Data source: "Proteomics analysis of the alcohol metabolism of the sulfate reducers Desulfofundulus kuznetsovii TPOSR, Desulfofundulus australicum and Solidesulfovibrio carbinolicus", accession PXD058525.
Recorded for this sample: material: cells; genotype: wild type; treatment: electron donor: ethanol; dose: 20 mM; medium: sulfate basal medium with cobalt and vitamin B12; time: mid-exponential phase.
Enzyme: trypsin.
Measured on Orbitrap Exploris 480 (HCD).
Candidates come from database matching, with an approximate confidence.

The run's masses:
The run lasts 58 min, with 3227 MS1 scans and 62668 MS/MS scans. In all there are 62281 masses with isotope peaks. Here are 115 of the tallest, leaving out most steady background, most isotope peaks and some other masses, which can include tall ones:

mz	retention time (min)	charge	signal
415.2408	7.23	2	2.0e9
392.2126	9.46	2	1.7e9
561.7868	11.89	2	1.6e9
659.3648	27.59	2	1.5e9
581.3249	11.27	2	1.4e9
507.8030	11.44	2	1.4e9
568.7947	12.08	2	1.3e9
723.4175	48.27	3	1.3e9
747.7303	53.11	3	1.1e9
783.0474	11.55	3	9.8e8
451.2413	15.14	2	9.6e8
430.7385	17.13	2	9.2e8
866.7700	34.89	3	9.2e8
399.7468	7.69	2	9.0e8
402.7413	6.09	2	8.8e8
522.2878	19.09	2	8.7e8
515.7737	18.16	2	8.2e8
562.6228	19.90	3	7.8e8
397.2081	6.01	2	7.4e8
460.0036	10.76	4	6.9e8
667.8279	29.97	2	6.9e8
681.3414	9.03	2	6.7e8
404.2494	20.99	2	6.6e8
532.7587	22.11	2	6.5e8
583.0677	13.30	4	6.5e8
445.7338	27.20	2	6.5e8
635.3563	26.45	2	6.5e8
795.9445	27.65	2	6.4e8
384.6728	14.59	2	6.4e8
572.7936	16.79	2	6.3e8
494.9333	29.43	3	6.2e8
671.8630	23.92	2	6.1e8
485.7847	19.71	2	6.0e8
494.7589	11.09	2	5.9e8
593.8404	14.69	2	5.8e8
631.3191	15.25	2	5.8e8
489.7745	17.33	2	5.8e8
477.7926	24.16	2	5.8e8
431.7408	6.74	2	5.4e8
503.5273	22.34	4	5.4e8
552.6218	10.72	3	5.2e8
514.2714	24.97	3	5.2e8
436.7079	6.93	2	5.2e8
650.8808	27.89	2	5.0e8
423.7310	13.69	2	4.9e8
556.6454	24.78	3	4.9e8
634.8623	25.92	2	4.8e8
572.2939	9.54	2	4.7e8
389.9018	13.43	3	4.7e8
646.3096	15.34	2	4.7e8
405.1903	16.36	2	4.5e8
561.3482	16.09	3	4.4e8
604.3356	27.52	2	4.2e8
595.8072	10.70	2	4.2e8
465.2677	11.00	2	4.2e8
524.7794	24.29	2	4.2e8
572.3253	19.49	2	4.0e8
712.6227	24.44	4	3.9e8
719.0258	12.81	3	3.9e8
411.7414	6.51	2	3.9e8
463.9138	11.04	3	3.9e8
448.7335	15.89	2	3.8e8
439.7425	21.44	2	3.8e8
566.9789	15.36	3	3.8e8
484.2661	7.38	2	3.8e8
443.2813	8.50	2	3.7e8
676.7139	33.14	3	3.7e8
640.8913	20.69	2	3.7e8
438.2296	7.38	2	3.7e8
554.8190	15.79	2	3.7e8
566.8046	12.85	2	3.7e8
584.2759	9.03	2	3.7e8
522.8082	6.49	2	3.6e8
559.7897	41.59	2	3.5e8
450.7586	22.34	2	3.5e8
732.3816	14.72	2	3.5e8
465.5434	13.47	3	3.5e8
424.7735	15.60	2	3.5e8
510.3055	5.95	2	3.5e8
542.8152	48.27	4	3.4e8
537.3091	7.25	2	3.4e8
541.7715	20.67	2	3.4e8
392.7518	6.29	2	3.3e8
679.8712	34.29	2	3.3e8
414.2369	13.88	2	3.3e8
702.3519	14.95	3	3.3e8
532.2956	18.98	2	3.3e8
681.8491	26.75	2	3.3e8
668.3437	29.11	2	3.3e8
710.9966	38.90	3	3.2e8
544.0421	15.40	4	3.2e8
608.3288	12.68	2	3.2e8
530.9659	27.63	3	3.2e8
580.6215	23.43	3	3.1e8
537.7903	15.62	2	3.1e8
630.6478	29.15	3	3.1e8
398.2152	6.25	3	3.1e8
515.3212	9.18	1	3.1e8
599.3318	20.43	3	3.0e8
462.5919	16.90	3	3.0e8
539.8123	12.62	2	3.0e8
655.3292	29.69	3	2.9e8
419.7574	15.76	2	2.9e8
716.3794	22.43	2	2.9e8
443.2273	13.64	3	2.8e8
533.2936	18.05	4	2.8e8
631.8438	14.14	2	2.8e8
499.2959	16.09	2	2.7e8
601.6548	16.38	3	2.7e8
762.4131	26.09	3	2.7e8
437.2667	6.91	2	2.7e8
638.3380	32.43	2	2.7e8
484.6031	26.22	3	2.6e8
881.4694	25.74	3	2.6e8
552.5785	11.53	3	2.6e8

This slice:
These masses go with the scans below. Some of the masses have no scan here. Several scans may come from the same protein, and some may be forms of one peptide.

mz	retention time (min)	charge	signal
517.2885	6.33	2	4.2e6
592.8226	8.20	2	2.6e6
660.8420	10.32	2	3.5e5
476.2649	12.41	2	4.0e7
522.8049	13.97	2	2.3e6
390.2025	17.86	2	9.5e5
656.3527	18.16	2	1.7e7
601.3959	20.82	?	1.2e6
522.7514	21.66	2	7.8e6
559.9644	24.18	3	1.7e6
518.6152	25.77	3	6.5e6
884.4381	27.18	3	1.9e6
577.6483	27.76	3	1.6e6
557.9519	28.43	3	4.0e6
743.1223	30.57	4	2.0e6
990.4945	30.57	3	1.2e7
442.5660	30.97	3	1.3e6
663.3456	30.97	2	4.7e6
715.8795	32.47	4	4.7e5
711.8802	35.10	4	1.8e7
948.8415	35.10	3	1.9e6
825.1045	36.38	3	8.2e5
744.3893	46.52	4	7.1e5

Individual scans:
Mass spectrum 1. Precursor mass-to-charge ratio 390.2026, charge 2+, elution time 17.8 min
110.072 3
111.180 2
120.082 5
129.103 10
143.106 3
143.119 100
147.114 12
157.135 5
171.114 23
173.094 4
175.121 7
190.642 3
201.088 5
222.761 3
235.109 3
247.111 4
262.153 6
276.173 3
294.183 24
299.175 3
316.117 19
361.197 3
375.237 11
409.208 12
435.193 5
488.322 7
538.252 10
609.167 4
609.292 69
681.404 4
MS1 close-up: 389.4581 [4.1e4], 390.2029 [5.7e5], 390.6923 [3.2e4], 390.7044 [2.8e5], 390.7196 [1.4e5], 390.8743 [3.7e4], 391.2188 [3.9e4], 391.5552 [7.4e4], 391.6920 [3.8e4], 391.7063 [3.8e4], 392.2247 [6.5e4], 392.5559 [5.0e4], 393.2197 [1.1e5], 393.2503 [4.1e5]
Possible identities: {"GLAEDFK": "99%"}
Source protein: Branched-chain amino acid ABC transporter substrate-binding protein (C3Y92_15025, A0A4P6HST2, Solidesulfovibrio carbinolicus)
Fragment assignments: 147.11: y1, 294.18: y2, 409.21: y3, 538.25: y4, 609.29: y5, 171.11: b2, 129.10: y1-H2O, 276.17: y2-H2O, 143.12: a2, 173.09: int(AE-CO), 201.09: int(AE), 316.12: int(AED), 120.08: immonium F

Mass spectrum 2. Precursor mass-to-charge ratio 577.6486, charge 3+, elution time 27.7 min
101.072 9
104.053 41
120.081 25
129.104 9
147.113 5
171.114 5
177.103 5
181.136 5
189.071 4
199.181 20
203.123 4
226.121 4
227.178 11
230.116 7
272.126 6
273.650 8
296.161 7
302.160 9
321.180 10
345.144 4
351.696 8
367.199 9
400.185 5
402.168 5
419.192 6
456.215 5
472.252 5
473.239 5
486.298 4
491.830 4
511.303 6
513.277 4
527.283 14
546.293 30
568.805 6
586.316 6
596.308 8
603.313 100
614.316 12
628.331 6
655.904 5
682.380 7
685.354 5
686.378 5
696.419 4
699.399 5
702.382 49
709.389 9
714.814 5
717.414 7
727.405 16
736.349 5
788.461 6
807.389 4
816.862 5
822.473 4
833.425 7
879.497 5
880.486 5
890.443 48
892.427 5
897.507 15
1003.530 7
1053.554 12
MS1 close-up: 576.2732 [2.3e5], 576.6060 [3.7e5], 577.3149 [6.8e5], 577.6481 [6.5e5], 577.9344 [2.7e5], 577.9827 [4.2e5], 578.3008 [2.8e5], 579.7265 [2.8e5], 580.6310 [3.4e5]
Possible identities: {"LITQDGVIGMVGPQSSK selected as M+1": "99%"}
Source protein: Branched-chain amino acid ABC transporter substrate-binding protein (C3Y92_15025, A0A4P6HST2, Solidesulfovibrio carbinolicus)
Fragment assignments: 147.11: y1, 321.18: y3, 546.29: y5, 273.65: y5²⁺, 603.31: y6, 302.16: y6²⁺, 702.38: y7, 351.70: y7²⁺, 833.43: y8, 890.44: y9, 1003.53: y10, 227.18: b2, 628.33: b6, 727.41: b7, 897.51: b9, 129.10: y1-H2O, 685.35: y7-NH3, 709.39: b7-H2O, 822.47: b8-H2O, 879.50: b9-H2O, 880.49: b9-NH3, 199.18: a2, 171.11: int(IG), 189.07: int(GM), 226.12: int(PQ), 230.12: int(TQ), 272.13: int(DGV), 345.14: int(TQD), 400.19: int(QDGV), 402.17: int(TQDG), 101.07: immonium Q, 104.05: immonium M

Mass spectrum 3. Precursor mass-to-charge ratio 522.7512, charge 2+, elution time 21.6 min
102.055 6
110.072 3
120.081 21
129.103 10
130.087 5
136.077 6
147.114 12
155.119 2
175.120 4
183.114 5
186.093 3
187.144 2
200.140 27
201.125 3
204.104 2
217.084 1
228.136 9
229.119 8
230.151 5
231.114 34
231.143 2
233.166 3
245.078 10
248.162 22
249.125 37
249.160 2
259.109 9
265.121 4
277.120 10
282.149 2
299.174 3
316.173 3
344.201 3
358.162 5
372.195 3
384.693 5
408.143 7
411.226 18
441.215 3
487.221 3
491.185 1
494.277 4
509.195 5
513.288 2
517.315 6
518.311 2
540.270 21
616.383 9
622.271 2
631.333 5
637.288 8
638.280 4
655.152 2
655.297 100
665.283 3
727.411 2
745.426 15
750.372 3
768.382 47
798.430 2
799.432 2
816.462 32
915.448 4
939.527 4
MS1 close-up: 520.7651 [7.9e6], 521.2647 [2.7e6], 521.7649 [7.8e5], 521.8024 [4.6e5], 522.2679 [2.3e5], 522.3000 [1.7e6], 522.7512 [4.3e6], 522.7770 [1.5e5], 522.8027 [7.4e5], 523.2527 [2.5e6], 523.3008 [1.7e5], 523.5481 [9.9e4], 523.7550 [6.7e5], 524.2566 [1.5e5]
Possible identities: {"EFIDEYTK": "99%"}
Source protein: Branched-chain amino acid ABC transporter substrate-binding protein (C3Y92_15025, A0A4P6HST2, Solidesulfovibrio carbinolicus)
Fragment assignments: 147.11: y1, 248.16: y2, 411.23: y3, 540.27: y4, 655.30: y5, 768.38: y6, 384.69: y6²⁺, 915.45: y7, 277.12: b2, 129.10: y1-H2O, 130.09: y1-NH3, 230.15: y2-H2O, 637.29: y5-H2O, 750.37: y6-H2O, 259.11: b2-H2O, 372.20: b3-H2O, 487.22: b4-H2O, 102.06: a1, 249.13: a2, 201.13: int(ID-CO), 217.08: int(DE-CO), 229.12: int(ID), 245.08: int(DE), 265.12: int(YT), 358.16: int(IDE), 408.14: int(DEY), 509.20: int(DEYT), 120.08: immonium F, 136.08: immonium Y

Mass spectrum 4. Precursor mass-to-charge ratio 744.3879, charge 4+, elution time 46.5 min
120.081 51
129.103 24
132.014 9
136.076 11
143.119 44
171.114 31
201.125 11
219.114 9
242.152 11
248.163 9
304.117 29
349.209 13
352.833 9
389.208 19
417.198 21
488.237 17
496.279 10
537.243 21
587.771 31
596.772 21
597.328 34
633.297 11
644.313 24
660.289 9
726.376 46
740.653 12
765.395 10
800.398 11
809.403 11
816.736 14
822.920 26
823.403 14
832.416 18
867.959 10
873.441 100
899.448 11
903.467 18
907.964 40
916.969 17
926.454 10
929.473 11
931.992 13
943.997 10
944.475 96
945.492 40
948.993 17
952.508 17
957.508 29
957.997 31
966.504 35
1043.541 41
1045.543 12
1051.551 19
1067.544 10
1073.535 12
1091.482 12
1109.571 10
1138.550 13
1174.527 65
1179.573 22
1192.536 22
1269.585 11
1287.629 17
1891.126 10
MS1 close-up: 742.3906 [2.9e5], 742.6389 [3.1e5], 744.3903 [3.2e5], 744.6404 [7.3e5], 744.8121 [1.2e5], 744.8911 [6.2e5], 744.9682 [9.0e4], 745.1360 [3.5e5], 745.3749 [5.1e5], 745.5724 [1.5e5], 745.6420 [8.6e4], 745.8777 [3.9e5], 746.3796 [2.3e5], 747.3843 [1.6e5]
Possible identities: {"GLAEDFKAAFEKINGPGSVVAFETFTTK": "99%"}
Source protein: Branched-chain amino acid ABC transporter substrate-binding protein (C3Y92_15025, A0A4P6HST2, Solidesulfovibrio carbinolicus)
Fragment assignments: 248.16: y2, 349.21: y3, 496.28: y4, 597.33: y5, 726.38: y6, 873.44: y7, 944.48: y8, 1043.54: y9, 171.11: b2, 242.15: b3, 633.30: b6, 832.42: b8, 903.47: b9, 1179.57: b11, 916.97: b18²⁺, 966.50: b19²⁺, 1051.55: b21²⁺, 129.10: y1-H2O, 926.45: y8-H2O, 907.96: b18-H2O²⁺, 957.51: b19-H2O²⁺, 958.00: b19-NH3²⁺, 143.12: a2, 219.11: int(AF), 120.08: immonium F

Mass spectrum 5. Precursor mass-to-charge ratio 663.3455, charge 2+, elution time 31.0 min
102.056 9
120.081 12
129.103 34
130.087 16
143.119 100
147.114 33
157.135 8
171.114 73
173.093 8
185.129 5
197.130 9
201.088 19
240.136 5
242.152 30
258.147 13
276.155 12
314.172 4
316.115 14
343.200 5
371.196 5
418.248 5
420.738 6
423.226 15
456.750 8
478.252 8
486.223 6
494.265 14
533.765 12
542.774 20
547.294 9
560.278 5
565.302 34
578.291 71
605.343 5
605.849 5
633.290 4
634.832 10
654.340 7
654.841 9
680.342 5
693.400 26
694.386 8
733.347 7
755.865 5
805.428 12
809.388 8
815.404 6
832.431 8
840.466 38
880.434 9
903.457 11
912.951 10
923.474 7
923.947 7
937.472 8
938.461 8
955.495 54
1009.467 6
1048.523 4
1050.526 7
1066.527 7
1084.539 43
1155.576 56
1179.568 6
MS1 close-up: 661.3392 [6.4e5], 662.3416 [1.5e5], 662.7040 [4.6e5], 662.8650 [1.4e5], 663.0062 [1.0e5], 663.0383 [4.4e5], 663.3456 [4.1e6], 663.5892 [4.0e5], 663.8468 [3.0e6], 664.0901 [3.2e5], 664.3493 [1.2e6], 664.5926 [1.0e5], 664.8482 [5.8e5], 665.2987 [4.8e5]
Compared with scan 1, the neutral mass is about 546.29 Da heavier. Recurring here: scan 1's b2 and y1. Shifted by that mass: scan 1's y2 to 840.47 (y7 here), y3 to 955.50 (y8 here), y4 to 1084.54 (y9 here), y5 to 1155.58 (y10 here).
Possible identities: {"GLAEDFKAAFEK": "99%"}
Source protein: Branched-chain amino acid ABC transporter substrate-binding protein (C3Y92_15025, A0A4P6HST2, Solidesulfovibrio carbinolicus)
Fragment assignments: 147.11: y1, 276.16: y2, 423.23: y3, 494.27: y4, 565.30: y5, 693.40: y6, 840.47: y7, 420.74: y7²⁺, 955.50: y8, 478.25: y8²⁺, 1084.54: y9, 542.77: y9²⁺, 1155.58: y10, 578.29: y10²⁺, 634.83: y11²⁺, 171.11: b2, 242.15: b3, 371.20: b4, 486.22: b5, 633.29: b6, 832.43: b8, 903.46: b9, 1050.53: b10, 1179.57: b11, 129.10: y1-H2O, 130.09: y1-NH3, 258.15: y2-H2O, 547.29: y5-H2O, 938.46: y8-NH3, 1066.53: y9-H2O, 533.77: y9-H2O²⁺, 815.40: b8-NH3, 143.12: a2, 343.20: a4, 654.34: precursor-H2O²⁺, 157.14: int(LA-CO), 173.09: int(AE-CO), 185.13: int(LA), 201.09: int(AE), 314.17: int(LAE), 316.12: int(AED), 418.25: int(FKAA), 102.06: immonium E, 120.08: immonium F, 654.84: precursor-H2O²⁺ M+1

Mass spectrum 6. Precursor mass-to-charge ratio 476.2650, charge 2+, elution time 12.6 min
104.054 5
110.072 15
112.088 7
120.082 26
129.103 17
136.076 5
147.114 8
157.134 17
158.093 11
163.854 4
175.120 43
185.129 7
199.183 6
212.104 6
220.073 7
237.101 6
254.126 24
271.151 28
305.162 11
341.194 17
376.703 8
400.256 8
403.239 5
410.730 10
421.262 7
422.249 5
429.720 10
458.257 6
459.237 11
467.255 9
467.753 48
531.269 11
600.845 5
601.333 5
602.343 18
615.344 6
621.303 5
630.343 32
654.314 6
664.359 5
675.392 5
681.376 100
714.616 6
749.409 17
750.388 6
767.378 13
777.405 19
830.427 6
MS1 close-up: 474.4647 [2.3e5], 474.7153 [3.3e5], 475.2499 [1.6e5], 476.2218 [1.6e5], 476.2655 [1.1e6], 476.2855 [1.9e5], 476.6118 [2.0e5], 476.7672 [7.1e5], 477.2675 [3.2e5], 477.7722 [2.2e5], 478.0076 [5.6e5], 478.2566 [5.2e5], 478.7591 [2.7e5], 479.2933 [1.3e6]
Possible identities: {"NRPYVFR": "80%"}
Source protein: Branched-chain amino acid ABC transporter substrate-binding protein (C3Y92_15025, A0A4P6HST2, Solidesulfovibrio carbinolicus), if the peptide is right
Fragment assignments: 175.12: y1, 421.26: y3, 681.38: y5, 341.19: y5²⁺, 271.15: b2, 531.27: b4, 630.34: b5, 777.41: b6, 158.09: y1-NH3, 305.16: y2-NH3, 664.36: y5-NH3, 410.73: y6-NH3²⁺, 254.13: b2-NH3, 602.34: a5, 749.41: a6, 467.26: precursor-H2O²⁺, 467.75: precursor-NH3²⁺, 112.09: immonium R-NH3, 120.08: immonium F, 136.08: immonium Y

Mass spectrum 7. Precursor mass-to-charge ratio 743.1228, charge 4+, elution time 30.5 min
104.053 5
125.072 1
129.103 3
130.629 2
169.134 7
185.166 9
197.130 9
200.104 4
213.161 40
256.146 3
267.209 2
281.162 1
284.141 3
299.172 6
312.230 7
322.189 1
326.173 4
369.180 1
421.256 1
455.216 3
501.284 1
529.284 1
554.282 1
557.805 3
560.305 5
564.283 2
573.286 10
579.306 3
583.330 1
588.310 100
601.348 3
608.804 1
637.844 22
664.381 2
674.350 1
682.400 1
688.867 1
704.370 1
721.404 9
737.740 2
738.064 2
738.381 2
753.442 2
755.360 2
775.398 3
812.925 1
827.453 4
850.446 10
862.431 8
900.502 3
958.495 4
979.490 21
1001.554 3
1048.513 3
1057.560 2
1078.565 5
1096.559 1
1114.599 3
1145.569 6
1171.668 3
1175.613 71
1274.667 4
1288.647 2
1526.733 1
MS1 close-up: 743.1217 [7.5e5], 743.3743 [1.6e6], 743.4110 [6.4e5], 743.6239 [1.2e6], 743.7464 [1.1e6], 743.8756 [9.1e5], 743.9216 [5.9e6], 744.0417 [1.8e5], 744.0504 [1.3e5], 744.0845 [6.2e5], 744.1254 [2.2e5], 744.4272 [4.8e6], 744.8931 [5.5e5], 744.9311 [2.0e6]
Possible identities: {"QAVPAAEAANELKTPMMAPWSTNPNTTK": "90%"}
Source protein: Branched-chain amino acid ABC transporter substrate-binding protein (C3Y92_15025, A0A4P6HST2, Solidesulfovibrio carbinolicus)
Fragment assignments: 560.31: y5, 674.35: y6, 775.40: y7, 862.43: y8, 1048.51: y9, 1145.57: y10, 573.29: y10²⁺, 608.80: y11²⁺, 200.10: b2, 299.17: b3, 738.38: b8, 129.10: y1-H2O, 564.28: y10-H2O²⁺, 281.16: b3-H2O, 688.87: b14-H2O²⁺, 104.05: immonium M
Probable co-eluting peptide: VLVPVEEGGSVVFR (2+, m/z 743.92): 213.16: b2, 312.23: b3, 322.19: y2, 421.26: y3, 664.38: y6, 721.40: y7, 850.45: y8, 979.49: y9, 1078.57: y10, 1175.61: y11

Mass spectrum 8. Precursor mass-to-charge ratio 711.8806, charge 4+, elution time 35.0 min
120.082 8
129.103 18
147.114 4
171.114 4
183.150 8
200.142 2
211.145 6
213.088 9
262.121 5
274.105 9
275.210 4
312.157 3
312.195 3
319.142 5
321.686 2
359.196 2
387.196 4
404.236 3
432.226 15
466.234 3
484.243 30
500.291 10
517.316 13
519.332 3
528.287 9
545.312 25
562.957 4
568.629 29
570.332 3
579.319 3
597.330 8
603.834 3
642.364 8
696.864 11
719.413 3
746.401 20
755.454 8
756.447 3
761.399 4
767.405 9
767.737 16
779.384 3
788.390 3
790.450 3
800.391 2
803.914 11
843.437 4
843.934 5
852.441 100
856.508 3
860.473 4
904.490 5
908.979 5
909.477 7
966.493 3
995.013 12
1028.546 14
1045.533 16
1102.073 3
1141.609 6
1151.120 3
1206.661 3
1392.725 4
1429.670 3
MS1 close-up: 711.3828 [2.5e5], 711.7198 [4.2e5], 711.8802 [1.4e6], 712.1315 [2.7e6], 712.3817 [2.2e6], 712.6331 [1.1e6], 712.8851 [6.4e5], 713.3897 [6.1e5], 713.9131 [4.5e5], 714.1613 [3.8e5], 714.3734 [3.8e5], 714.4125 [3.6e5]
Possible identities: {"LGFNIPLTGDIPDVGESSKNAAEMLKK": "99%"}
Source protein: Branched-chain amino acid ABC transporter substrate-binding protein (C3Y92_15025, A0A4P6HST2, Solidesulfovibrio carbinolicus)
Fragment assignments: 147.11: y1, 275.21: y2, 519.33: y4, 719.41: y6, 790.45: y7, 904.49: y8, 1206.66: y11, 603.83: y11²⁺, 1392.73: y13, 696.86: y13²⁺, 746.40: y14²⁺, 803.91: y15²⁺, 852.44: y16²⁺, 568.63: y16³⁺, 908.98: y17²⁺, 966.49: y18²⁺, 995.01: y19²⁺, 1045.53: y20²⁺, 1102.07: y21²⁺, 767.41: y22³⁺, 171.11: b2, 432.23: b4, 545.31: b5, 642.36: b6, 755.45: b7, 856.51: b8, 1028.55: b10, 129.10: y1-H2O, 843.44: y16-H2O²⁺, 843.93: y16-NH3²⁺, 1141.61: y22-H2O²⁺, 528.29: b5-NH3, 517.32: a5, 183.15: int(IP-CO), 211.15: int(IP), 213.09: int(PD), 262.12: int(FN), 274.11: int(TGD), 312.16: int(PDV), 312.20: int(PLT), 319.14: int(GFN), 484.24: int(PLTGD), 597.33: int(PLTGDI), 120.08: immonium F, 767.74: y22³⁺ M+1, 909.48: y17²⁺ M+1

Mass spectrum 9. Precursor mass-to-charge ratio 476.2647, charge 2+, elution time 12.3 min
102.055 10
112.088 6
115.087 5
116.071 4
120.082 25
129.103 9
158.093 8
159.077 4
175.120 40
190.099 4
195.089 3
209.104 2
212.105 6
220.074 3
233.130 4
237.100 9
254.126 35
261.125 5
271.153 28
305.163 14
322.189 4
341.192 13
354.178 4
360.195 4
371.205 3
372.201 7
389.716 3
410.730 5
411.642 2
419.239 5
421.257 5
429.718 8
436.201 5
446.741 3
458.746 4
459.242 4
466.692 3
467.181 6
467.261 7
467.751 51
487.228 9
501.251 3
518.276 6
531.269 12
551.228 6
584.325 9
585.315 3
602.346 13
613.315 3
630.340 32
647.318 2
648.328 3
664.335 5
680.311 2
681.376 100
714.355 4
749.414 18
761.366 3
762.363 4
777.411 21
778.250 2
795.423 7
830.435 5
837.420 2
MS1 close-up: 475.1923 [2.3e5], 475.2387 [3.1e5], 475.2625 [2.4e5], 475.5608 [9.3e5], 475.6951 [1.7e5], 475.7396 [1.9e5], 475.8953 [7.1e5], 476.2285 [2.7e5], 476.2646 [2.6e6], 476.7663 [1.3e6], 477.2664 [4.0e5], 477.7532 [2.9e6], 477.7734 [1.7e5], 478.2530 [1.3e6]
Possible identities: {"NRPYVFR": "99%"}
Source protein: Branched-chain amino acid ABC transporter substrate-binding protein (C3Y92_15025, A0A4P6HST2, Solidesulfovibrio carbinolicus)
Fragment assignments: 175.12: y1, 322.19: y2, 421.26: y3, 584.33: y4, 681.38: y5, 341.19: y5²⁺, 419.24: y6²⁺, 271.15: b2, 531.27: b4, 630.34: b5, 777.41: b6, 158.09: y1-NH3, 305.16: y2-NH3, 410.73: y6-NH3²⁺, 254.13: b2-NH3, 613.32: b5-NH3, 602.35: a5, 749.41: a6, 467.26: precursor-H2O²⁺, 467.75: precursor-NH3²⁺, 233.13: int(PY-CO), 261.13: int(PY), 360.20: int(PYV), 112.09: immonium R-NH3, 120.08: immonium F
Probable co-eluting peptide: KAGNFENLDNM(ox)R (3+, m/z 475.56): 371.21: b4, 436.20: y3, 518.28: b5, 551.23: y4, 647.32: b6, 761.37: b7

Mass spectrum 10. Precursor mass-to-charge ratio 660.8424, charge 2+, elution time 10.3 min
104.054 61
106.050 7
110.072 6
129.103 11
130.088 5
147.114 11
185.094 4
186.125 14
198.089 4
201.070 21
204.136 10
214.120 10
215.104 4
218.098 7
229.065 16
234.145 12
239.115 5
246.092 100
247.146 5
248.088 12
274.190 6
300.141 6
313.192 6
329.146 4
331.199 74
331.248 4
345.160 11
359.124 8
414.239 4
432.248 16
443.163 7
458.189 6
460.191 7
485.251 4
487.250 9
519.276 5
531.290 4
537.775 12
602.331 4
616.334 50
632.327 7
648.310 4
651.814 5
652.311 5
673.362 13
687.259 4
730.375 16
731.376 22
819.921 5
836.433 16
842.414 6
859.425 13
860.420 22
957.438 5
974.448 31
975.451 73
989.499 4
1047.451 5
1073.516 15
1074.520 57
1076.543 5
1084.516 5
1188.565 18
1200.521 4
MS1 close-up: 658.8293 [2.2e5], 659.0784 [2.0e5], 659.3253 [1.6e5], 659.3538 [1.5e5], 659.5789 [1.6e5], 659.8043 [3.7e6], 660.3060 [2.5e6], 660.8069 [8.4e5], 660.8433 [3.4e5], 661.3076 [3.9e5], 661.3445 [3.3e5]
Possible identities: {"FVTHYAAAGAQGK": "99%"}
Source protein: Branched-chain amino acid ABC transporter substrate-binding protein (C3Y92_15025, A0A4P6HST2, Solidesulfovibrio carbinolicus)
Fragment assignments: 147.11: y1, 204.14: y2, 531.29: y6, 602.33: y7, 673.36: y8, 836.43: y9, 487.25: y10²⁺, 537.78: y11²⁺, 247.15: b2, 485.25: b4, 648.31: b5, 989.50: b10, 129.10: y1-H2O, 130.09: y1-NH3, 186.13: y2-H2O, 110.07: immonium H

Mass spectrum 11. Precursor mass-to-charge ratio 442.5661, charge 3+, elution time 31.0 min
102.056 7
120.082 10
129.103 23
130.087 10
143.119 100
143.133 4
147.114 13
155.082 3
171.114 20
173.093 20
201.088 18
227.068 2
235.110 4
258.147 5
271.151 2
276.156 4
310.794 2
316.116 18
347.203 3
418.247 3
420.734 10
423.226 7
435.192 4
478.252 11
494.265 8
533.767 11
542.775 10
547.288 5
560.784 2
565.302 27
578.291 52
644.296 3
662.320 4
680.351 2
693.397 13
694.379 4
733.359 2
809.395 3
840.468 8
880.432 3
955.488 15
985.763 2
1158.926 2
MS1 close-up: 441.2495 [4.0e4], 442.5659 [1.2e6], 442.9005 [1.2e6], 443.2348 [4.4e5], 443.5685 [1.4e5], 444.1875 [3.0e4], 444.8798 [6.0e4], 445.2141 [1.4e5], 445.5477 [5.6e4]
The same neutral mass as scan 5, in a different charge state and at about the same time. The peaks in common include that scan's y5, y6, y7, y7²⁺, y8, y8²⁺, y9²⁺ and y10²⁺.
Possible identities: {"GLAEDFKAAFEK": "99%"}
Source protein: Branched-chain amino acid ABC transporter substrate-binding protein (C3Y92_15025, A0A4P6HST2, Solidesulfovibrio carbinolicus)
Fragment assignments: 147.11: y1, 276.16: y2, 423.23: y3, 494.27: y4, 565.30: y5, 693.40: y6, 347.20: y6²⁺, 840.47: y7, 420.73: y7²⁺, 955.49: y8, 478.25: y8²⁺, 542.78: y9²⁺, 578.29: y10²⁺, 171.11: b2, 129.10: y1-H2O, 130.09: y1-NH3, 258.15: y2-H2O, 547.29: y5-H2O, 533.77: y9-H2O²⁺, 143.12: a2, 173.09: int(AE-CO), 201.09: int(AE), 316.12: int(AED), 418.25: int(FKAA), 102.06: immonium E, 120.08: immonium F

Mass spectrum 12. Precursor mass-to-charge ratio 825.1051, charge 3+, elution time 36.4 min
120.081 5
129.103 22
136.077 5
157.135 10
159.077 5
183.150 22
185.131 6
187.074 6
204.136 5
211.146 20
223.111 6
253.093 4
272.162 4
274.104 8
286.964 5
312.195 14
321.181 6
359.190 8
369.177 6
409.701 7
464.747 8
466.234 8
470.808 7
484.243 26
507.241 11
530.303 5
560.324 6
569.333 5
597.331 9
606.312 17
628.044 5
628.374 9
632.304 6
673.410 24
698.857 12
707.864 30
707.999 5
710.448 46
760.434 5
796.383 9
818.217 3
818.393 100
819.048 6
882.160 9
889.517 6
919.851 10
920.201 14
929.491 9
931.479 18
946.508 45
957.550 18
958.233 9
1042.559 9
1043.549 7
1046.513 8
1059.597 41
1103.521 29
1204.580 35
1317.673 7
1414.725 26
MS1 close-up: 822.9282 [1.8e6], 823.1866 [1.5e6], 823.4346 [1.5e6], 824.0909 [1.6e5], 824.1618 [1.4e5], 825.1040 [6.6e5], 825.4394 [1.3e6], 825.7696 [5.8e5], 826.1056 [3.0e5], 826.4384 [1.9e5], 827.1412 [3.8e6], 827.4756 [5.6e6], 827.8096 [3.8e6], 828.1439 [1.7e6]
Possible identities: {"ADTVKLGFNIPLTGDIPDVGESSK": "99%"}
Source protein: Branched-chain amino acid ABC transporter substrate-binding protein (C3Y92_15025, A0A4P6HST2, Solidesulfovibrio carbinolicus)
Fragment assignments: 321.18: y3, 507.24: y5, 606.31: y6, 818.39: y8, 409.70: y8²⁺, 931.48: y9, 1046.51: y10, 1103.52: y11, 1204.58: y12, 1317.67: y13, 1414.73: y14, 707.86: y14²⁺, 187.07: b2, 628.37: b6, 946.51: b9, 1059.60: b10, 530.30: b10²⁺, 129.10: y1-H2O, 698.86: y14-H2O²⁺, 369.18: b4-H2O, 929.49: b9-NH3, 464.75: b9-H2O²⁺, 1042.56: b10-NH3, 159.08: a2, 183.15: int(IP-CO), 211.15: int(IP), 272.16: int(LTG), 274.10: int(TGD), 312.20: int(PLT), 484.24: int(PLTGD), 597.33: int(PLTGDI), 120.08: immonium F

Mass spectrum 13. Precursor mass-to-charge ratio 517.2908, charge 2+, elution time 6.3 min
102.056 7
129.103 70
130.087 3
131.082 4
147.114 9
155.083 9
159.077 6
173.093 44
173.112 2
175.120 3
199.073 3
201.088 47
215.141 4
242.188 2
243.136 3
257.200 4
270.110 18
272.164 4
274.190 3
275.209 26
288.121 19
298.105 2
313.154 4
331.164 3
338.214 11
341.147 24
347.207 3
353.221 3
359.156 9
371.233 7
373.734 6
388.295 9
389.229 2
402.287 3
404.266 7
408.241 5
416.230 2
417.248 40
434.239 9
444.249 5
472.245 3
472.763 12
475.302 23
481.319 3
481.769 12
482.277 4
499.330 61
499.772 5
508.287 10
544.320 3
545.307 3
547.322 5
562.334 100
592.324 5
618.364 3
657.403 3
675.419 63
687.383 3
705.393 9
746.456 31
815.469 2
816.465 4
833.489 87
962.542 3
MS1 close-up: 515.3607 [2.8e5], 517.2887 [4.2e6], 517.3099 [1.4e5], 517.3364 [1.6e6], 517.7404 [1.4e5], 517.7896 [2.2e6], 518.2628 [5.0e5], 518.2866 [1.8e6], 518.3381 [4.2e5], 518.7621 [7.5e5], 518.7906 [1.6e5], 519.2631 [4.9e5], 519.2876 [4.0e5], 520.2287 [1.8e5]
Possible identities: {"AESALSATRK": "99%"}
Source protein: Branched-chain amino acid ABC transporter substrate-binding protein (C3Y92_15025, A0A4P6HST2, Solidesulfovibrio carbinolicus)
Fragment assignments: 147.11: y1, 404.27: y3, 475.30: y4, 562.33: y5, 675.42: y6, 338.21: y6²⁺, 746.46: y7, 373.73: y7²⁺, 833.49: y8, 417.25: y8²⁺, 962.54: y9, 481.77: y9²⁺, 201.09: b2, 288.12: b3, 359.16: b4, 472.25: b5, 129.10: y1-H2O, 130.09: y1-NH3, 544.32: y5-H2O, 545.31: y5-NH3, 657.40: y6-H2O, 816.47: y8-NH3, 408.24: y8-H2O²⁺, 472.76: y9-H2O²⁺, 270.11: b3-H2O, 341.15: b4-H2O, 173.09: a2, 331.16: a4, 444.25: a5, 508.29: precursor-H2O²⁺, 131.08: int(SA-CO), 159.08: int(SA), 272.16: int(SAL), 416.23: int(SATR), 102.06: immonium E

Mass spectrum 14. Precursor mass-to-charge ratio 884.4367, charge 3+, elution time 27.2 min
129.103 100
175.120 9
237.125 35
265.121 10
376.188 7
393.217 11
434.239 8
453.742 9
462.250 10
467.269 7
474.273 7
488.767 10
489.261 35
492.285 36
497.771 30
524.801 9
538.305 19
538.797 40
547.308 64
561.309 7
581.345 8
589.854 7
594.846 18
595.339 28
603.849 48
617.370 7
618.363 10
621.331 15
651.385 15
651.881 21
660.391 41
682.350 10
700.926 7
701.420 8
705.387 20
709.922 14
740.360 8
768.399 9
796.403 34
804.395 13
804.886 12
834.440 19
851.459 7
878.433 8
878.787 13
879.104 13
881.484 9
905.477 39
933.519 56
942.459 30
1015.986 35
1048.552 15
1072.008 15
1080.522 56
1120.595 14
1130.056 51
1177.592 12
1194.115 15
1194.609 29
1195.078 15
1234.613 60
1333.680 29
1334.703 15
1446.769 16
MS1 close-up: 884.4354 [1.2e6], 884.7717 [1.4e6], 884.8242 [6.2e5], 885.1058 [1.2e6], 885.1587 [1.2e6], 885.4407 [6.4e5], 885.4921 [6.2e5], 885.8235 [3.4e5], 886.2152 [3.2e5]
Possible identities: {"TYKVEFIYEDNESKAESALSATR": "99%"}
Source protein: Branched-chain amino acid ABC transporter substrate-binding protein (C3Y92_15025, A0A4P6HST2, Solidesulfovibrio carbinolicus)
Fragment assignments: 175.12: y1, 434.24: y4, 618.36: y6, 705.39: y7, 834.44: y8, 905.48: y9, 1120.60: y11, 682.35: y13²⁺, 804.40: y15²⁺, 942.46: y17²⁺, 1015.99: y18²⁺, 1080.52: y19²⁺, 1130.06: y20²⁺, 1194.12: y21²⁺, 796.40: y21³⁺, 265.12: b2, 393.22: b3, 492.29: b4, 621.33: b5, 768.40: b6, 881.48: b7, 1072.01: y19-NH3²⁺, 376.19: b3-NH3, 474.27: b4-H2O, 237.13: a2, 878.43: precursor-H2O³⁺, 1194.61: y21²⁺ M+1

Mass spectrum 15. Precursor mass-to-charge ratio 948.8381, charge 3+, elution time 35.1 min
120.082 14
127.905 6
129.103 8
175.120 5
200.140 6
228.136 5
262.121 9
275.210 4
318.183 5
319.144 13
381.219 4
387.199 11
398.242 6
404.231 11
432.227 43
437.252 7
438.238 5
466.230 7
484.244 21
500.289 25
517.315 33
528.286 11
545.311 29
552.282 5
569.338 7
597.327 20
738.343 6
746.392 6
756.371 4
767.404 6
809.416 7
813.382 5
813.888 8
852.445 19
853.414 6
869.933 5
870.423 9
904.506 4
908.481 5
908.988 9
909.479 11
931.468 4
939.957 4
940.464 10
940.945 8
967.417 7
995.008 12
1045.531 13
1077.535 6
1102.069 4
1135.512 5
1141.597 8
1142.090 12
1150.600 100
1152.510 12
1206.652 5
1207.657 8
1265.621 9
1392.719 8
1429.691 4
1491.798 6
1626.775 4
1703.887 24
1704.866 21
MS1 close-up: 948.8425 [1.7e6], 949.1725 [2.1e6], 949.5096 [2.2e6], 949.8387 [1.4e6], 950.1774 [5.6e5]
The same neutral mass as scan 8, at another charge and at about the same time. Shared peaks include that scan's y11, y13, y14²⁺, y16²⁺, y17²⁺, y19²⁺, y20²⁺ and y21²⁺.
Possible identities: {"LGFNIPLTGDIPDVGESSKNAAEMLKK": "99%"}
Source protein: Branched-chain amino acid ABC transporter substrate-binding protein (C3Y92_15025, A0A4P6HST2, Solidesulfovibrio carbinolicus)
Fragment assignments: 275.21: y2, 904.51: y8, 1206.65: y11, 1392.72: y13, 1491.80: y14, 746.39: y14²⁺, 1703.89: y16, 852.45: y16²⁺, 908.99: y17²⁺, 995.01: y19²⁺, 1045.53: y20²⁺, 1102.07: y21²⁺, 1150.60: y22²⁺, 318.18: b3, 432.23: b4, 545.31: b5, 129.10: y1-H2O, 1141.60: y22-H2O²⁺, 1142.09: y22-NH3²⁺, 528.29: b5-NH3, 404.23: a4, 517.32: a5, 200.14: int(NI-CO), 228.14: int(NI), 262.12: int(FN), 319.14: int(GFN), 484.24: int(PLTGD), 597.33: int(PLTGDI), 120.08: immonium F

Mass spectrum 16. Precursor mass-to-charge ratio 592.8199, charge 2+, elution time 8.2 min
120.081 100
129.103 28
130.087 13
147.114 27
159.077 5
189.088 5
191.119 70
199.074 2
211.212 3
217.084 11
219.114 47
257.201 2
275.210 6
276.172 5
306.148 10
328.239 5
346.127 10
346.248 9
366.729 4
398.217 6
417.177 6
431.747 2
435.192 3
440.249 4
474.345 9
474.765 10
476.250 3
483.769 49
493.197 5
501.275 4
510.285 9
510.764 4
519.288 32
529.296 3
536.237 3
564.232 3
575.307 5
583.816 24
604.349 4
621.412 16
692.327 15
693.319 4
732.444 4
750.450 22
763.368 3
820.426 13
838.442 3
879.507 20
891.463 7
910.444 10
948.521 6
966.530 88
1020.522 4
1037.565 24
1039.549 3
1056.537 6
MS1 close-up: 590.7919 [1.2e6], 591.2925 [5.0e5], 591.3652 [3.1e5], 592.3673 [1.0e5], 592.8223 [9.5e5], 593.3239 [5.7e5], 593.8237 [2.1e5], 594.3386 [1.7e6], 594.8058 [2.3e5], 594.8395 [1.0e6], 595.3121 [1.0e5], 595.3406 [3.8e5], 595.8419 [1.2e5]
Possible identities: {"FASEEFKAKK": "90%"}
Source protein: Branched-chain amino acid ABC transporter substrate-binding protein (C3Y92_15025, A0A4P6HST2, Solidesulfovibrio carbinolicus)
Fragment assignments: 147.11: y1, 275.21: y2, 346.25: y3, 474.35: y4, 621.41: y5, 750.45: y6, 879.51: y7, 440.25: y7²⁺, 966.53: y8, 483.77: y8²⁺, 1037.57: y9, 519.29: y9²⁺, 219.11: b2, 306.15: b3, 435.19: b4, 564.23: b5, 910.44: b8, 129.10: y1-H2O, 130.09: y1-NH3, 257.20: y2-H2O, 328.24: y3-H2O, 732.44: y6-H2O, 366.73: y6-H2O²⁺, 431.75: y7-NH3²⁺, 948.52: y8-H2O, 474.77: y8-H2O²⁺, 510.29: y9-H2O²⁺, 417.18: b4-H2O, 1020.52: b9-H2O, 510.76: b9-H2O²⁺, 191.12: a2, 536.24: a5, 583.82: precursor-H2O²⁺, 159.08: int(AS), 189.09: int(SE-CO), 199.07: int(SE-H2O), 217.08: int(SE), 276.17: int(FK), 346.13: int(SEE), 476.25: int(EFKA), 493.20: int(SEEF), 120.08: immonium F

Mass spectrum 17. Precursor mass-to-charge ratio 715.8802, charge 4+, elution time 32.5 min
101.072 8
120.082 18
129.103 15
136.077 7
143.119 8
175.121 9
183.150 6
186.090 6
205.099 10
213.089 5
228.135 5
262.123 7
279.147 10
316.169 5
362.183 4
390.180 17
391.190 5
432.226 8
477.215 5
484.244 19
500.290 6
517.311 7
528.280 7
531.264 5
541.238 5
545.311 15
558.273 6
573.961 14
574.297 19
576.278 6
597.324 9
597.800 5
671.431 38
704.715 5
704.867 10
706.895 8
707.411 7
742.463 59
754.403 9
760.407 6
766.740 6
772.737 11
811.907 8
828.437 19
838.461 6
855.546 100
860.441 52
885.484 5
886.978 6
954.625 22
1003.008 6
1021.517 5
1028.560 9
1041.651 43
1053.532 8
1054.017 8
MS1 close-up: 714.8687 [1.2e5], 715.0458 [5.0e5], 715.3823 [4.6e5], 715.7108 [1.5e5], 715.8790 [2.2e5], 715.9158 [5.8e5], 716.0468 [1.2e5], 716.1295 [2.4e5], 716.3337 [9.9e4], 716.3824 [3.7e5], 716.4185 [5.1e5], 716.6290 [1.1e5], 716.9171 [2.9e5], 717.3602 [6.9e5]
Against scan 8, this peptide measures about 16.00 Da heavier. Recurring here: that scan's b4, b5 and b10. Shifted by that mass, divided by the ion's charge: scan 8's y13²⁺ to 704.87, y14²⁺ to 754.40, y15²⁺ to 811.91, y16²⁺ to 860.44, y16³⁺ to 573.96.
Possible identities: {"LGFNIPLTGDIPDVGESSKNAAEM(ox)LKK": "90%"}
Source protein: Branched-chain amino acid ABC transporter substrate-binding protein (C3Y92_15025, A0A4P6HST2, Solidesulfovibrio carbinolicus)
Fragment assignments: 704.87: y13²⁺, 754.40: y14²⁺, 811.91: y15²⁺, 860.44: y16²⁺, 573.96: y16³⁺, 1003.01: y19²⁺, 1053.53: y20²⁺, 772.74: y22³⁺, 432.23: b4, 545.31: b5, 1028.56: b10, 129.10: y1-H2O, 828.44: y16-CH4SO²⁺, 528.28: b5-NH3, 143.12: a2, 484.24: int(PLTGD), 120.08: immonium F, 574.30: y16³⁺ M+1
Probable co-eluting peptide: FGGQSVLAGNILVR (2+, m/z 715.92): 175.12: y1, 205.10: b2, 262.12: b3, 390.18: b4, 477.22: b5, 671.43: y6, 742.46: y7, 760.41: b8, 855.55: y8, 1041.65: y10

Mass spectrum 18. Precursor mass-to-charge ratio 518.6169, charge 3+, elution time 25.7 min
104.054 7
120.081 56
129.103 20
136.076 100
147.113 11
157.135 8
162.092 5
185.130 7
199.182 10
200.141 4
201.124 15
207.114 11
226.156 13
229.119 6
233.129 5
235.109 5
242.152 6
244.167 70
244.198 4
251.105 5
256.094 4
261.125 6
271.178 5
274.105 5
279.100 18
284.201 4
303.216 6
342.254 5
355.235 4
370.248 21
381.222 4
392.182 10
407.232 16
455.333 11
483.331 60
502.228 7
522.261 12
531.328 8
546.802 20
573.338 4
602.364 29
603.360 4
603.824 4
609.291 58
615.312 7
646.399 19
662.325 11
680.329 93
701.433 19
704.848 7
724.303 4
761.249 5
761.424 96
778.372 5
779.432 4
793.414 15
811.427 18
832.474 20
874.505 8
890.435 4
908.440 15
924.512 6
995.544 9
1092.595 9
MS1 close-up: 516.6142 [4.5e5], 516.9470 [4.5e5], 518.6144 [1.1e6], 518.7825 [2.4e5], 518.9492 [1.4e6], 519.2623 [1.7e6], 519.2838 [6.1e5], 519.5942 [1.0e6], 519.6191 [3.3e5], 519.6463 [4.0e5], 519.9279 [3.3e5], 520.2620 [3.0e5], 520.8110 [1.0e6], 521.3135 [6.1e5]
Possible identities: {"KAAVLYDIASDYPK": "99%"}
Source protein: Branched-chain amino acid ABC transporter substrate-binding protein (C3Y92_15025, A0A4P6HST2, Solidesulfovibrio carbinolicus)
Fragment assignments: 147.11: y1, 244.17: y2, 407.23: y3, 522.26: y4, 609.29: y5, 680.33: y6, 793.41: y7, 908.44: y8, 200.14: b2, 271.18: b3, 370.25: b4, 483.33: b5, 646.40: b6, 761.42: b7, 874.51: b8, 129.10: y1-H2O, 226.16: y2-H2O, 662.33: y6-H2O, 890.44: y8-H2O, 342.25: a4, 455.33: a5, 157.14: int(IA-CO), 185.13: int(IA), 201.12: int(DI-CO), 229.12: int(DI), 233.13: int(YP-CO), 242.15: int(AAV), 251.11: int(YD-CO), 256.09: int(ASD-H2O), 261.13: int(YP), 274.11: int(ASD), 279.10: int(YD), 284.20: int(AVL), 355.24: int(AAVL), 392.18: int(LYD), 136.08: immonium Y
Probable co-eluting peptide: FSDNPYMVALDRK (3+, m/z 519.26): 235.11: b2, 303.22: y2, 531.33: y4, 602.36: y5, 701.43: y6, 724.30: b6, 832.47: y7, 995.54: y8, 1092.60: y9

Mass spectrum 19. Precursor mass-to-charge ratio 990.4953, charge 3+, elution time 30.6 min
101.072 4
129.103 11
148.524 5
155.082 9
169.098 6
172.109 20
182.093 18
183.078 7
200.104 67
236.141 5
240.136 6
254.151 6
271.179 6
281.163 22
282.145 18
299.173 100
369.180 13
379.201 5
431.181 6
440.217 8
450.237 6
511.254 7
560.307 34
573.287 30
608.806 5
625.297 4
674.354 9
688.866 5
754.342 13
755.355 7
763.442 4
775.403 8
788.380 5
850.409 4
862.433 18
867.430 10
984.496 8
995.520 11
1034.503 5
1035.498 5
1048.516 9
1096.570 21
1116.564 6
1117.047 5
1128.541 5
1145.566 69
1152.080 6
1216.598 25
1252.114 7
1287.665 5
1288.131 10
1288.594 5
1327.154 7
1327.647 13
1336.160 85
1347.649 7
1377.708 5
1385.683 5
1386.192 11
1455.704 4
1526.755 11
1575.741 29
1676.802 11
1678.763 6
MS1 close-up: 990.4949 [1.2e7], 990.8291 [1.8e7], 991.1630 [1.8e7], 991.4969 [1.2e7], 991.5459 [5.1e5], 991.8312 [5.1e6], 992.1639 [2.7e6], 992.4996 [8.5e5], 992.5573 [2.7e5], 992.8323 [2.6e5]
The same neutral mass as scan 7, in a different charge state and at about the same time. Shared peaks include that scan's y5, y6, y7, y8, y9, y10, y10²⁺ and y11²⁺.
Possible identities: {"QAVPAAEAANELKTPMMAPWSTNPNTTK": "99%"}
Source protein: Branched-chain amino acid ABC transporter substrate-binding protein (C3Y92_15025, A0A4P6HST2, Solidesulfovibrio carbinolicus)
Fragment assignments: 560.31: y5, 674.35: y6, 775.40: y7, 862.43: y8, 1048.52: y9, 1145.57: y10, 573.29: y10²⁺, 1216.60: y11, 608.81: y11²⁺, 1347.65: y12, 1575.74: y14, 788.38: y14²⁺, 1676.80: y15, 1116.56: y20²⁺, 1152.08: y21²⁺, 1252.11: y23²⁺, 1336.16: y25²⁺, 1385.68: y26²⁺, 200.10: b2, 299.17: b3, 129.10: y1-H2O, 1128.54: y10-NH3, 1327.15: y25-H2O²⁺, 1327.65: y25-NH3²⁺, 182.09: b2-H2O, 183.08: b2-NH3, 281.16: b3-H2O, 282.15: b3-NH3, 379.20: b4-NH3, 450.24: b5-NH3, 1034.50: b11-H2O, 1035.50: b11-NH3, 1377.71: b14-NH3, 688.87: b14-H2O²⁺, 101.07: a1, 172.11: a2, 271.18: a3, 984.50: precursor-H2O³⁺, 169.10: int(PA), 240.14: int(PAA), 369.18: int(PAAE), 431.18: int(PMMA), 440.22: int(PAAEA), 511.25: int(PAAEAA), 1386.19: y26²⁺ M+1

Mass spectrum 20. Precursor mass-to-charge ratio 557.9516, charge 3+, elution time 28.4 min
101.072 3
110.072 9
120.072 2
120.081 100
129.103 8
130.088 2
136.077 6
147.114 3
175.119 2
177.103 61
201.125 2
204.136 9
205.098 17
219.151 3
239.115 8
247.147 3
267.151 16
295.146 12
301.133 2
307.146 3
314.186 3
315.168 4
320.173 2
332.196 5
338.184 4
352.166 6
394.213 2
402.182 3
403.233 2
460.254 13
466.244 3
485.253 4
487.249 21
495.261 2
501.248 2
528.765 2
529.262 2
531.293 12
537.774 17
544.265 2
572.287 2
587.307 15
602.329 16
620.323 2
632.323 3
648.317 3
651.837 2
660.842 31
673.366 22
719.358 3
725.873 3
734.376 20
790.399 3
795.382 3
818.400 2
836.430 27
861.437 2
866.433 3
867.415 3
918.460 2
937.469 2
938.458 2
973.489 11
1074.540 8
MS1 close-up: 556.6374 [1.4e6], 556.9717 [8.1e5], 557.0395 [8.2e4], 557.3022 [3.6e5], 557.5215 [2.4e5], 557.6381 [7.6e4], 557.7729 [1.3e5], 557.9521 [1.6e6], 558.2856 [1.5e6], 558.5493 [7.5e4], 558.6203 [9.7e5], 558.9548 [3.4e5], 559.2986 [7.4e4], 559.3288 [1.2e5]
Against scan 10, the neutral mass is about 351.16 Da heavier. Recurring here: scan 10's y1, y2, y6, y7, y8, y9, y10²⁺ and y11²⁺.
Possible identities: {"GFFFVTHYAAAGAQGK": "99%"}
Source protein: Branched-chain amino acid ABC transporter substrate-binding protein (C3Y92_15025, A0A4P6HST2, Solidesulfovibrio carbinolicus)
Fragment assignments: 147.11: y1, 204.14: y2, 332.20: y3, 403.23: y4, 460.25: y5, 531.29: y6, 602.33: y7, 673.37: y8, 836.43: y9, 973.49: y10, 487.25: y10²⁺, 1074.54: y11, 537.77: y11²⁺, 587.31: y12²⁺, 660.84: y13²⁺, 734.38: y14²⁺, 205.10: b2, 352.17: b3, 129.10: y1-H2O, 130.09: y1-NH3, 314.19: y3-H2O, 315.17: y3-NH3, 528.77: y11-H2O²⁺, 529.26: y11-NH3²⁺, 651.84: y13-H2O²⁺, 818.40: b7-H2O, 177.10: a2, 201.13: int(VT), 219.15: int(FV-CO), 239.12: int(TH), 247.15: int(FV), 267.15: int(FF-CO), 295.15: int(FF), 301.13: int(HY), 320.17: int(VTH-H2O), 338.18: int(VTH), 394.21: int(FFV), 402.18: int(THY), 485.25: int(FVTH), 495.26: int(FFVT), 501.25: int(VTHY), 101.07: immonium Q, 110.07: immonium H, 120.08: immonium F, 136.08: immonium Y

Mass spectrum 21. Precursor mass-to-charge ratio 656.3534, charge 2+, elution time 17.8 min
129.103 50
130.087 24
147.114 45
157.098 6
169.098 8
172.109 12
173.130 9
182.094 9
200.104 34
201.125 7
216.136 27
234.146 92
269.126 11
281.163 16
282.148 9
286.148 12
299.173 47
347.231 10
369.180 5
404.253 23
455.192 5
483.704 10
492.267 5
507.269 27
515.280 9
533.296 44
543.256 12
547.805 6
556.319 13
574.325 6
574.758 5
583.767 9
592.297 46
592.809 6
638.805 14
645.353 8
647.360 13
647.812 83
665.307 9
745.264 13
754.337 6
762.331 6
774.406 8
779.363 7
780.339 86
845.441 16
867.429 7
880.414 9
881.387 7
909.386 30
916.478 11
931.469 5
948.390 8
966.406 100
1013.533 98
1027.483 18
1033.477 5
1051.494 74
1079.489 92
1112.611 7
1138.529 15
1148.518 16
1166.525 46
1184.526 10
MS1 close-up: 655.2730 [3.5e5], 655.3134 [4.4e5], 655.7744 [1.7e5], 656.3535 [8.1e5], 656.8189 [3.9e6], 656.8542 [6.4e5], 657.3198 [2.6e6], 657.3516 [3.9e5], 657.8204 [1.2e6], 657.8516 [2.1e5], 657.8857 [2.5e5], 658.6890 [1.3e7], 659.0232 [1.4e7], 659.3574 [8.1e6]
Compared with scan 19, this peptide measures about 1657.77 Da lighter. The peaks in common include scan 19's b2 and b3. Shifted by that mass, divided by the ion's charge: scan 19's y25²⁺ to 507.27 (y10²⁺ here).
Possible identities: {"QAVPAAEAANELK": "99%"}
Source protein: Branched-chain amino acid ABC transporter substrate-binding protein (C3Y92_15025, A0A4P6HST2, Solidesulfovibrio carbinolicus)
Fragment assignments: 147.11: y1, 574.33: y5, 774.41: y7, 845.44: y8, 916.48: y9, 1013.53: y10, 507.27: y10²⁺, 1112.61: y11, 200.10: b2, 299.17: b3, 129.10: y1-H2O, 130.09: y1-NH3, 547.81: y11-H2O²⁺, 182.09: b2-H2O, 281.16: b3-H2O, 282.15: b3-NH3, 172.11: a2, 369.18: int(PAAE)

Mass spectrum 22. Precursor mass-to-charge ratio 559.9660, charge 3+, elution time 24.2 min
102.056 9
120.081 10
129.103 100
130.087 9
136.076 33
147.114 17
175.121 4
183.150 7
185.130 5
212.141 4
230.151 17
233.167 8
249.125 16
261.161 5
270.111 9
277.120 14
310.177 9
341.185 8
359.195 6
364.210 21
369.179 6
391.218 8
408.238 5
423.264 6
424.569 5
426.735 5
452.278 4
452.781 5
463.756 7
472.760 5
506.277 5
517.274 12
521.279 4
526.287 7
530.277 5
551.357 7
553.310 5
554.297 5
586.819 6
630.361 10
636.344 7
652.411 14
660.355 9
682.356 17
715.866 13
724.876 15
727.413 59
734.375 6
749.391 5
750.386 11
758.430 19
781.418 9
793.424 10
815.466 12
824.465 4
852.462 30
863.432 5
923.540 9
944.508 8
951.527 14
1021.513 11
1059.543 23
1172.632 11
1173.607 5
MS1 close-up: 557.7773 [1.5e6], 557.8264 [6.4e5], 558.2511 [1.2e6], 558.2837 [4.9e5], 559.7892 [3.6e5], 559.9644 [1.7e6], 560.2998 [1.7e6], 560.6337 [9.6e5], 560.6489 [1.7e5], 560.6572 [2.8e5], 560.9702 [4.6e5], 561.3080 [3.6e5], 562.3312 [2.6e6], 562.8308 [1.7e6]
Possible identities: {"TKEFIDEYTKLYK": "99%"}
Source protein: Branched-chain amino acid ABC transporter substrate-binding protein (C3Y92_15025, A0A4P6HST2, Solidesulfovibrio carbinolicus)
Fragment assignments: 147.11: y1, 310.18: y2, 423.26: y3, 551.36: y4, 652.41: y5, 815.47: y6, 408.24: y6²⁺, 944.51: y7, 472.76: y7²⁺, 1059.54: y8, 530.28: y8²⁺, 1172.63: y9, 586.82: y9²⁺, 660.36: y10²⁺, 724.88: y11²⁺, 526.29: y12³⁺, 230.15: b2, 359.20: b3, 734.38: b6, 863.43: b7, 129.10: y1-H2O, 130.09: y1-NH3, 463.76: y7-H2O²⁺, 521.28: y8-H2O²⁺, 715.87: y11-H2O²⁺, 212.14: b2-H2O, 341.19: b3-H2O, 554.30: precursor-NH3³⁺, 102.06: immonium E, 120.08: immonium F, 136.08: immonium Y
Probable co-eluting peptide: ARVPEEVAVPLAEAAR (3+, m/z 559.99): 175.12: y1, 517.27: y5, 553.31: b5, 630.36: y6, 682.36: b6, 727.41: y7, 852.46: b8, 951.53: b9

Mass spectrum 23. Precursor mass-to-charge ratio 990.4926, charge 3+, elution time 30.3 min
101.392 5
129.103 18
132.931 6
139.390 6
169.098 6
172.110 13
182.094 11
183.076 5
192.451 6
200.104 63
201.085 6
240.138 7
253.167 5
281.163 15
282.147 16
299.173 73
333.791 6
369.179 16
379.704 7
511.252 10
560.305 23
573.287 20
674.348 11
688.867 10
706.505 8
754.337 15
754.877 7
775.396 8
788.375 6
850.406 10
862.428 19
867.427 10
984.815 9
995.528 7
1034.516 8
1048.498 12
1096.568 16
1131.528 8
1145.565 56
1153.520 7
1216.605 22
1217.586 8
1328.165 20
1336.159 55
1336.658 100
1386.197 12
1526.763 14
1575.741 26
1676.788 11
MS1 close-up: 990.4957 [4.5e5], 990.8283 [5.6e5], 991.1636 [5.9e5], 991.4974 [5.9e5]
Same neutral mass as scan 7, in a different charge state and at about the same time. The peaks in common include that scan's b3, y5, y6, y7, y8, y9, y10 and y10²⁺.
Possible identities: {"QAVPAAEAANELKTPMMAPWSTNPNTTK": "90%"}
Source protein: Branched-chain amino acid ABC transporter substrate-binding protein (C3Y92_15025, A0A4P6HST2, Solidesulfovibrio carbinolicus)
Fragment assignments: 560.31: y5, 674.35: y6, 775.40: y7, 862.43: y8, 1048.50: y9, 1145.57: y10, 573.29: y10²⁺, 1216.61: y11, 1575.74: y14, 788.38: y14²⁺, 1676.79: y15, 1336.16: y25²⁺, 200.10: b2, 299.17: b3, 129.10: y1-H2O, 182.09: b2-H2O, 183.08: b2-NH3, 281.16: b3-H2O, 282.15: b3-NH3, 688.87: b14-H2O²⁺, 172.11: a2, 984.82: precursor-NH3³⁺, 169.10: int(PA), 369.18: int(PAAE), 511.25: int(PAAEAA), 1336.66: y25²⁺ M+1

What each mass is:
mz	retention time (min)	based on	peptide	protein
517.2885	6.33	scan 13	AESALSATRK	Branched-chain amino acid ABC transporter substrate-binding protein (A0A4P6HST2)
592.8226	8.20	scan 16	FASEEFKAKK	Branched-chain amino acid ABC transporter substrate-binding protein (A0A4P6HST2)
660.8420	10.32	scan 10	FVTHYAAAGAQGK	Branched-chain amino acid ABC transporter substrate-binding protein (A0A4P6HST2)
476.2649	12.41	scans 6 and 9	NRPYVFR	Branched-chain amino acid ABC transporter substrate-binding protein (A0A4P6HST2)
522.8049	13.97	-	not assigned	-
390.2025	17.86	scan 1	GLAEDFK	Branched-chain amino acid ABC transporter substrate-binding protein (A0A4P6HST2)
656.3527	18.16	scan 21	QAVPAAEAANELK	Branched-chain amino acid ABC transporter substrate-binding protein (A0A4P6HST2)
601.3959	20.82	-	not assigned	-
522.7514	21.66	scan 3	EFIDEYTK	Branched-chain amino acid ABC transporter substrate-binding protein (A0A4P6HST2)
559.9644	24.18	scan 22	TKEFIDEYTKLYK	Branched-chain amino acid ABC transporter substrate-binding protein (A0A4P6HST2)
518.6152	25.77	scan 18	KAAVLYDIASDYPK	Branched-chain amino acid ABC transporter substrate-binding protein (A0A4P6HST2)
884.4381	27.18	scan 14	TYKVEFIYEDNESKAESALSATR	Branched-chain amino acid ABC transporter substrate-binding protein (A0A4P6HST2)
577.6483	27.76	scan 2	LITQDGVIGMVGPQSSK selected as M+1	Branched-chain amino acid ABC transporter substrate-binding protein (A0A4P6HST2)
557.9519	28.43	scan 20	GFFFVTHYAAAGAQGK	Branched-chain amino acid ABC transporter substrate-binding protein (A0A4P6HST2)
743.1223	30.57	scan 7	QAVPAAEAANELKTPMMAPWSTNPNTTK	Branched-chain amino acid ABC transporter substrate-binding protein (A0A4P6HST2)
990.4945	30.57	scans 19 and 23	QAVPAAEAANELKTPMMAPWSTNPNTTK	Branched-chain amino acid ABC transporter substrate-binding protein (A0A4P6HST2)
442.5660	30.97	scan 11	GLAEDFKAAFEK	Branched-chain amino acid ABC transporter substrate-binding protein (A0A4P6HST2)
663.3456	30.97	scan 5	GLAEDFKAAFEK	Branched-chain amino acid ABC transporter substrate-binding protein (A0A4P6HST2)
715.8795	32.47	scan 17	LGFNIPLTGDIPDVGESSKNAAEM(ox)LKK	Branched-chain amino acid ABC transporter substrate-binding protein (A0A4P6HST2)
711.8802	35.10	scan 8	LGFNIPLTGDIPDVGESSKNAAEMLKK	Branched-chain amino acid ABC transporter substrate-binding protein (A0A4P6HST2)
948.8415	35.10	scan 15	LGFNIPLTGDIPDVGESSKNAAEMLKK	Branched-chain amino acid ABC transporter substrate-binding protein (A0A4P6HST2)
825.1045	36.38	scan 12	ADTVKLGFNIPLTGDIPDVGESSK	Branched-chain amino acid ABC transporter substrate-binding protein (A0A4P6HST2)
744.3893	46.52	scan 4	GLAEDFKAAFEKINGPGSVVAFETFTTK	Branched-chain amino acid ABC transporter substrate-binding protein (A0A4P6HST2)

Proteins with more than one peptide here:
- Scans 1, 2, 3, 4, 5, 7, 8, 9, 10, 11, 12, 13, 14, 15, 16, 17, 18, 19, 20, 21, 22 and 23: 17 peptides of Branched-chain amino acid ABC transporter substrate-binding protein (C3Y92_15025, A0A4P6HST2, Solidesulfovibrio carbinolicus). These scans cover residues 22-53, 67-142, 157-207 and 272-300 of its 388 residues. Scan 6 may belong here too.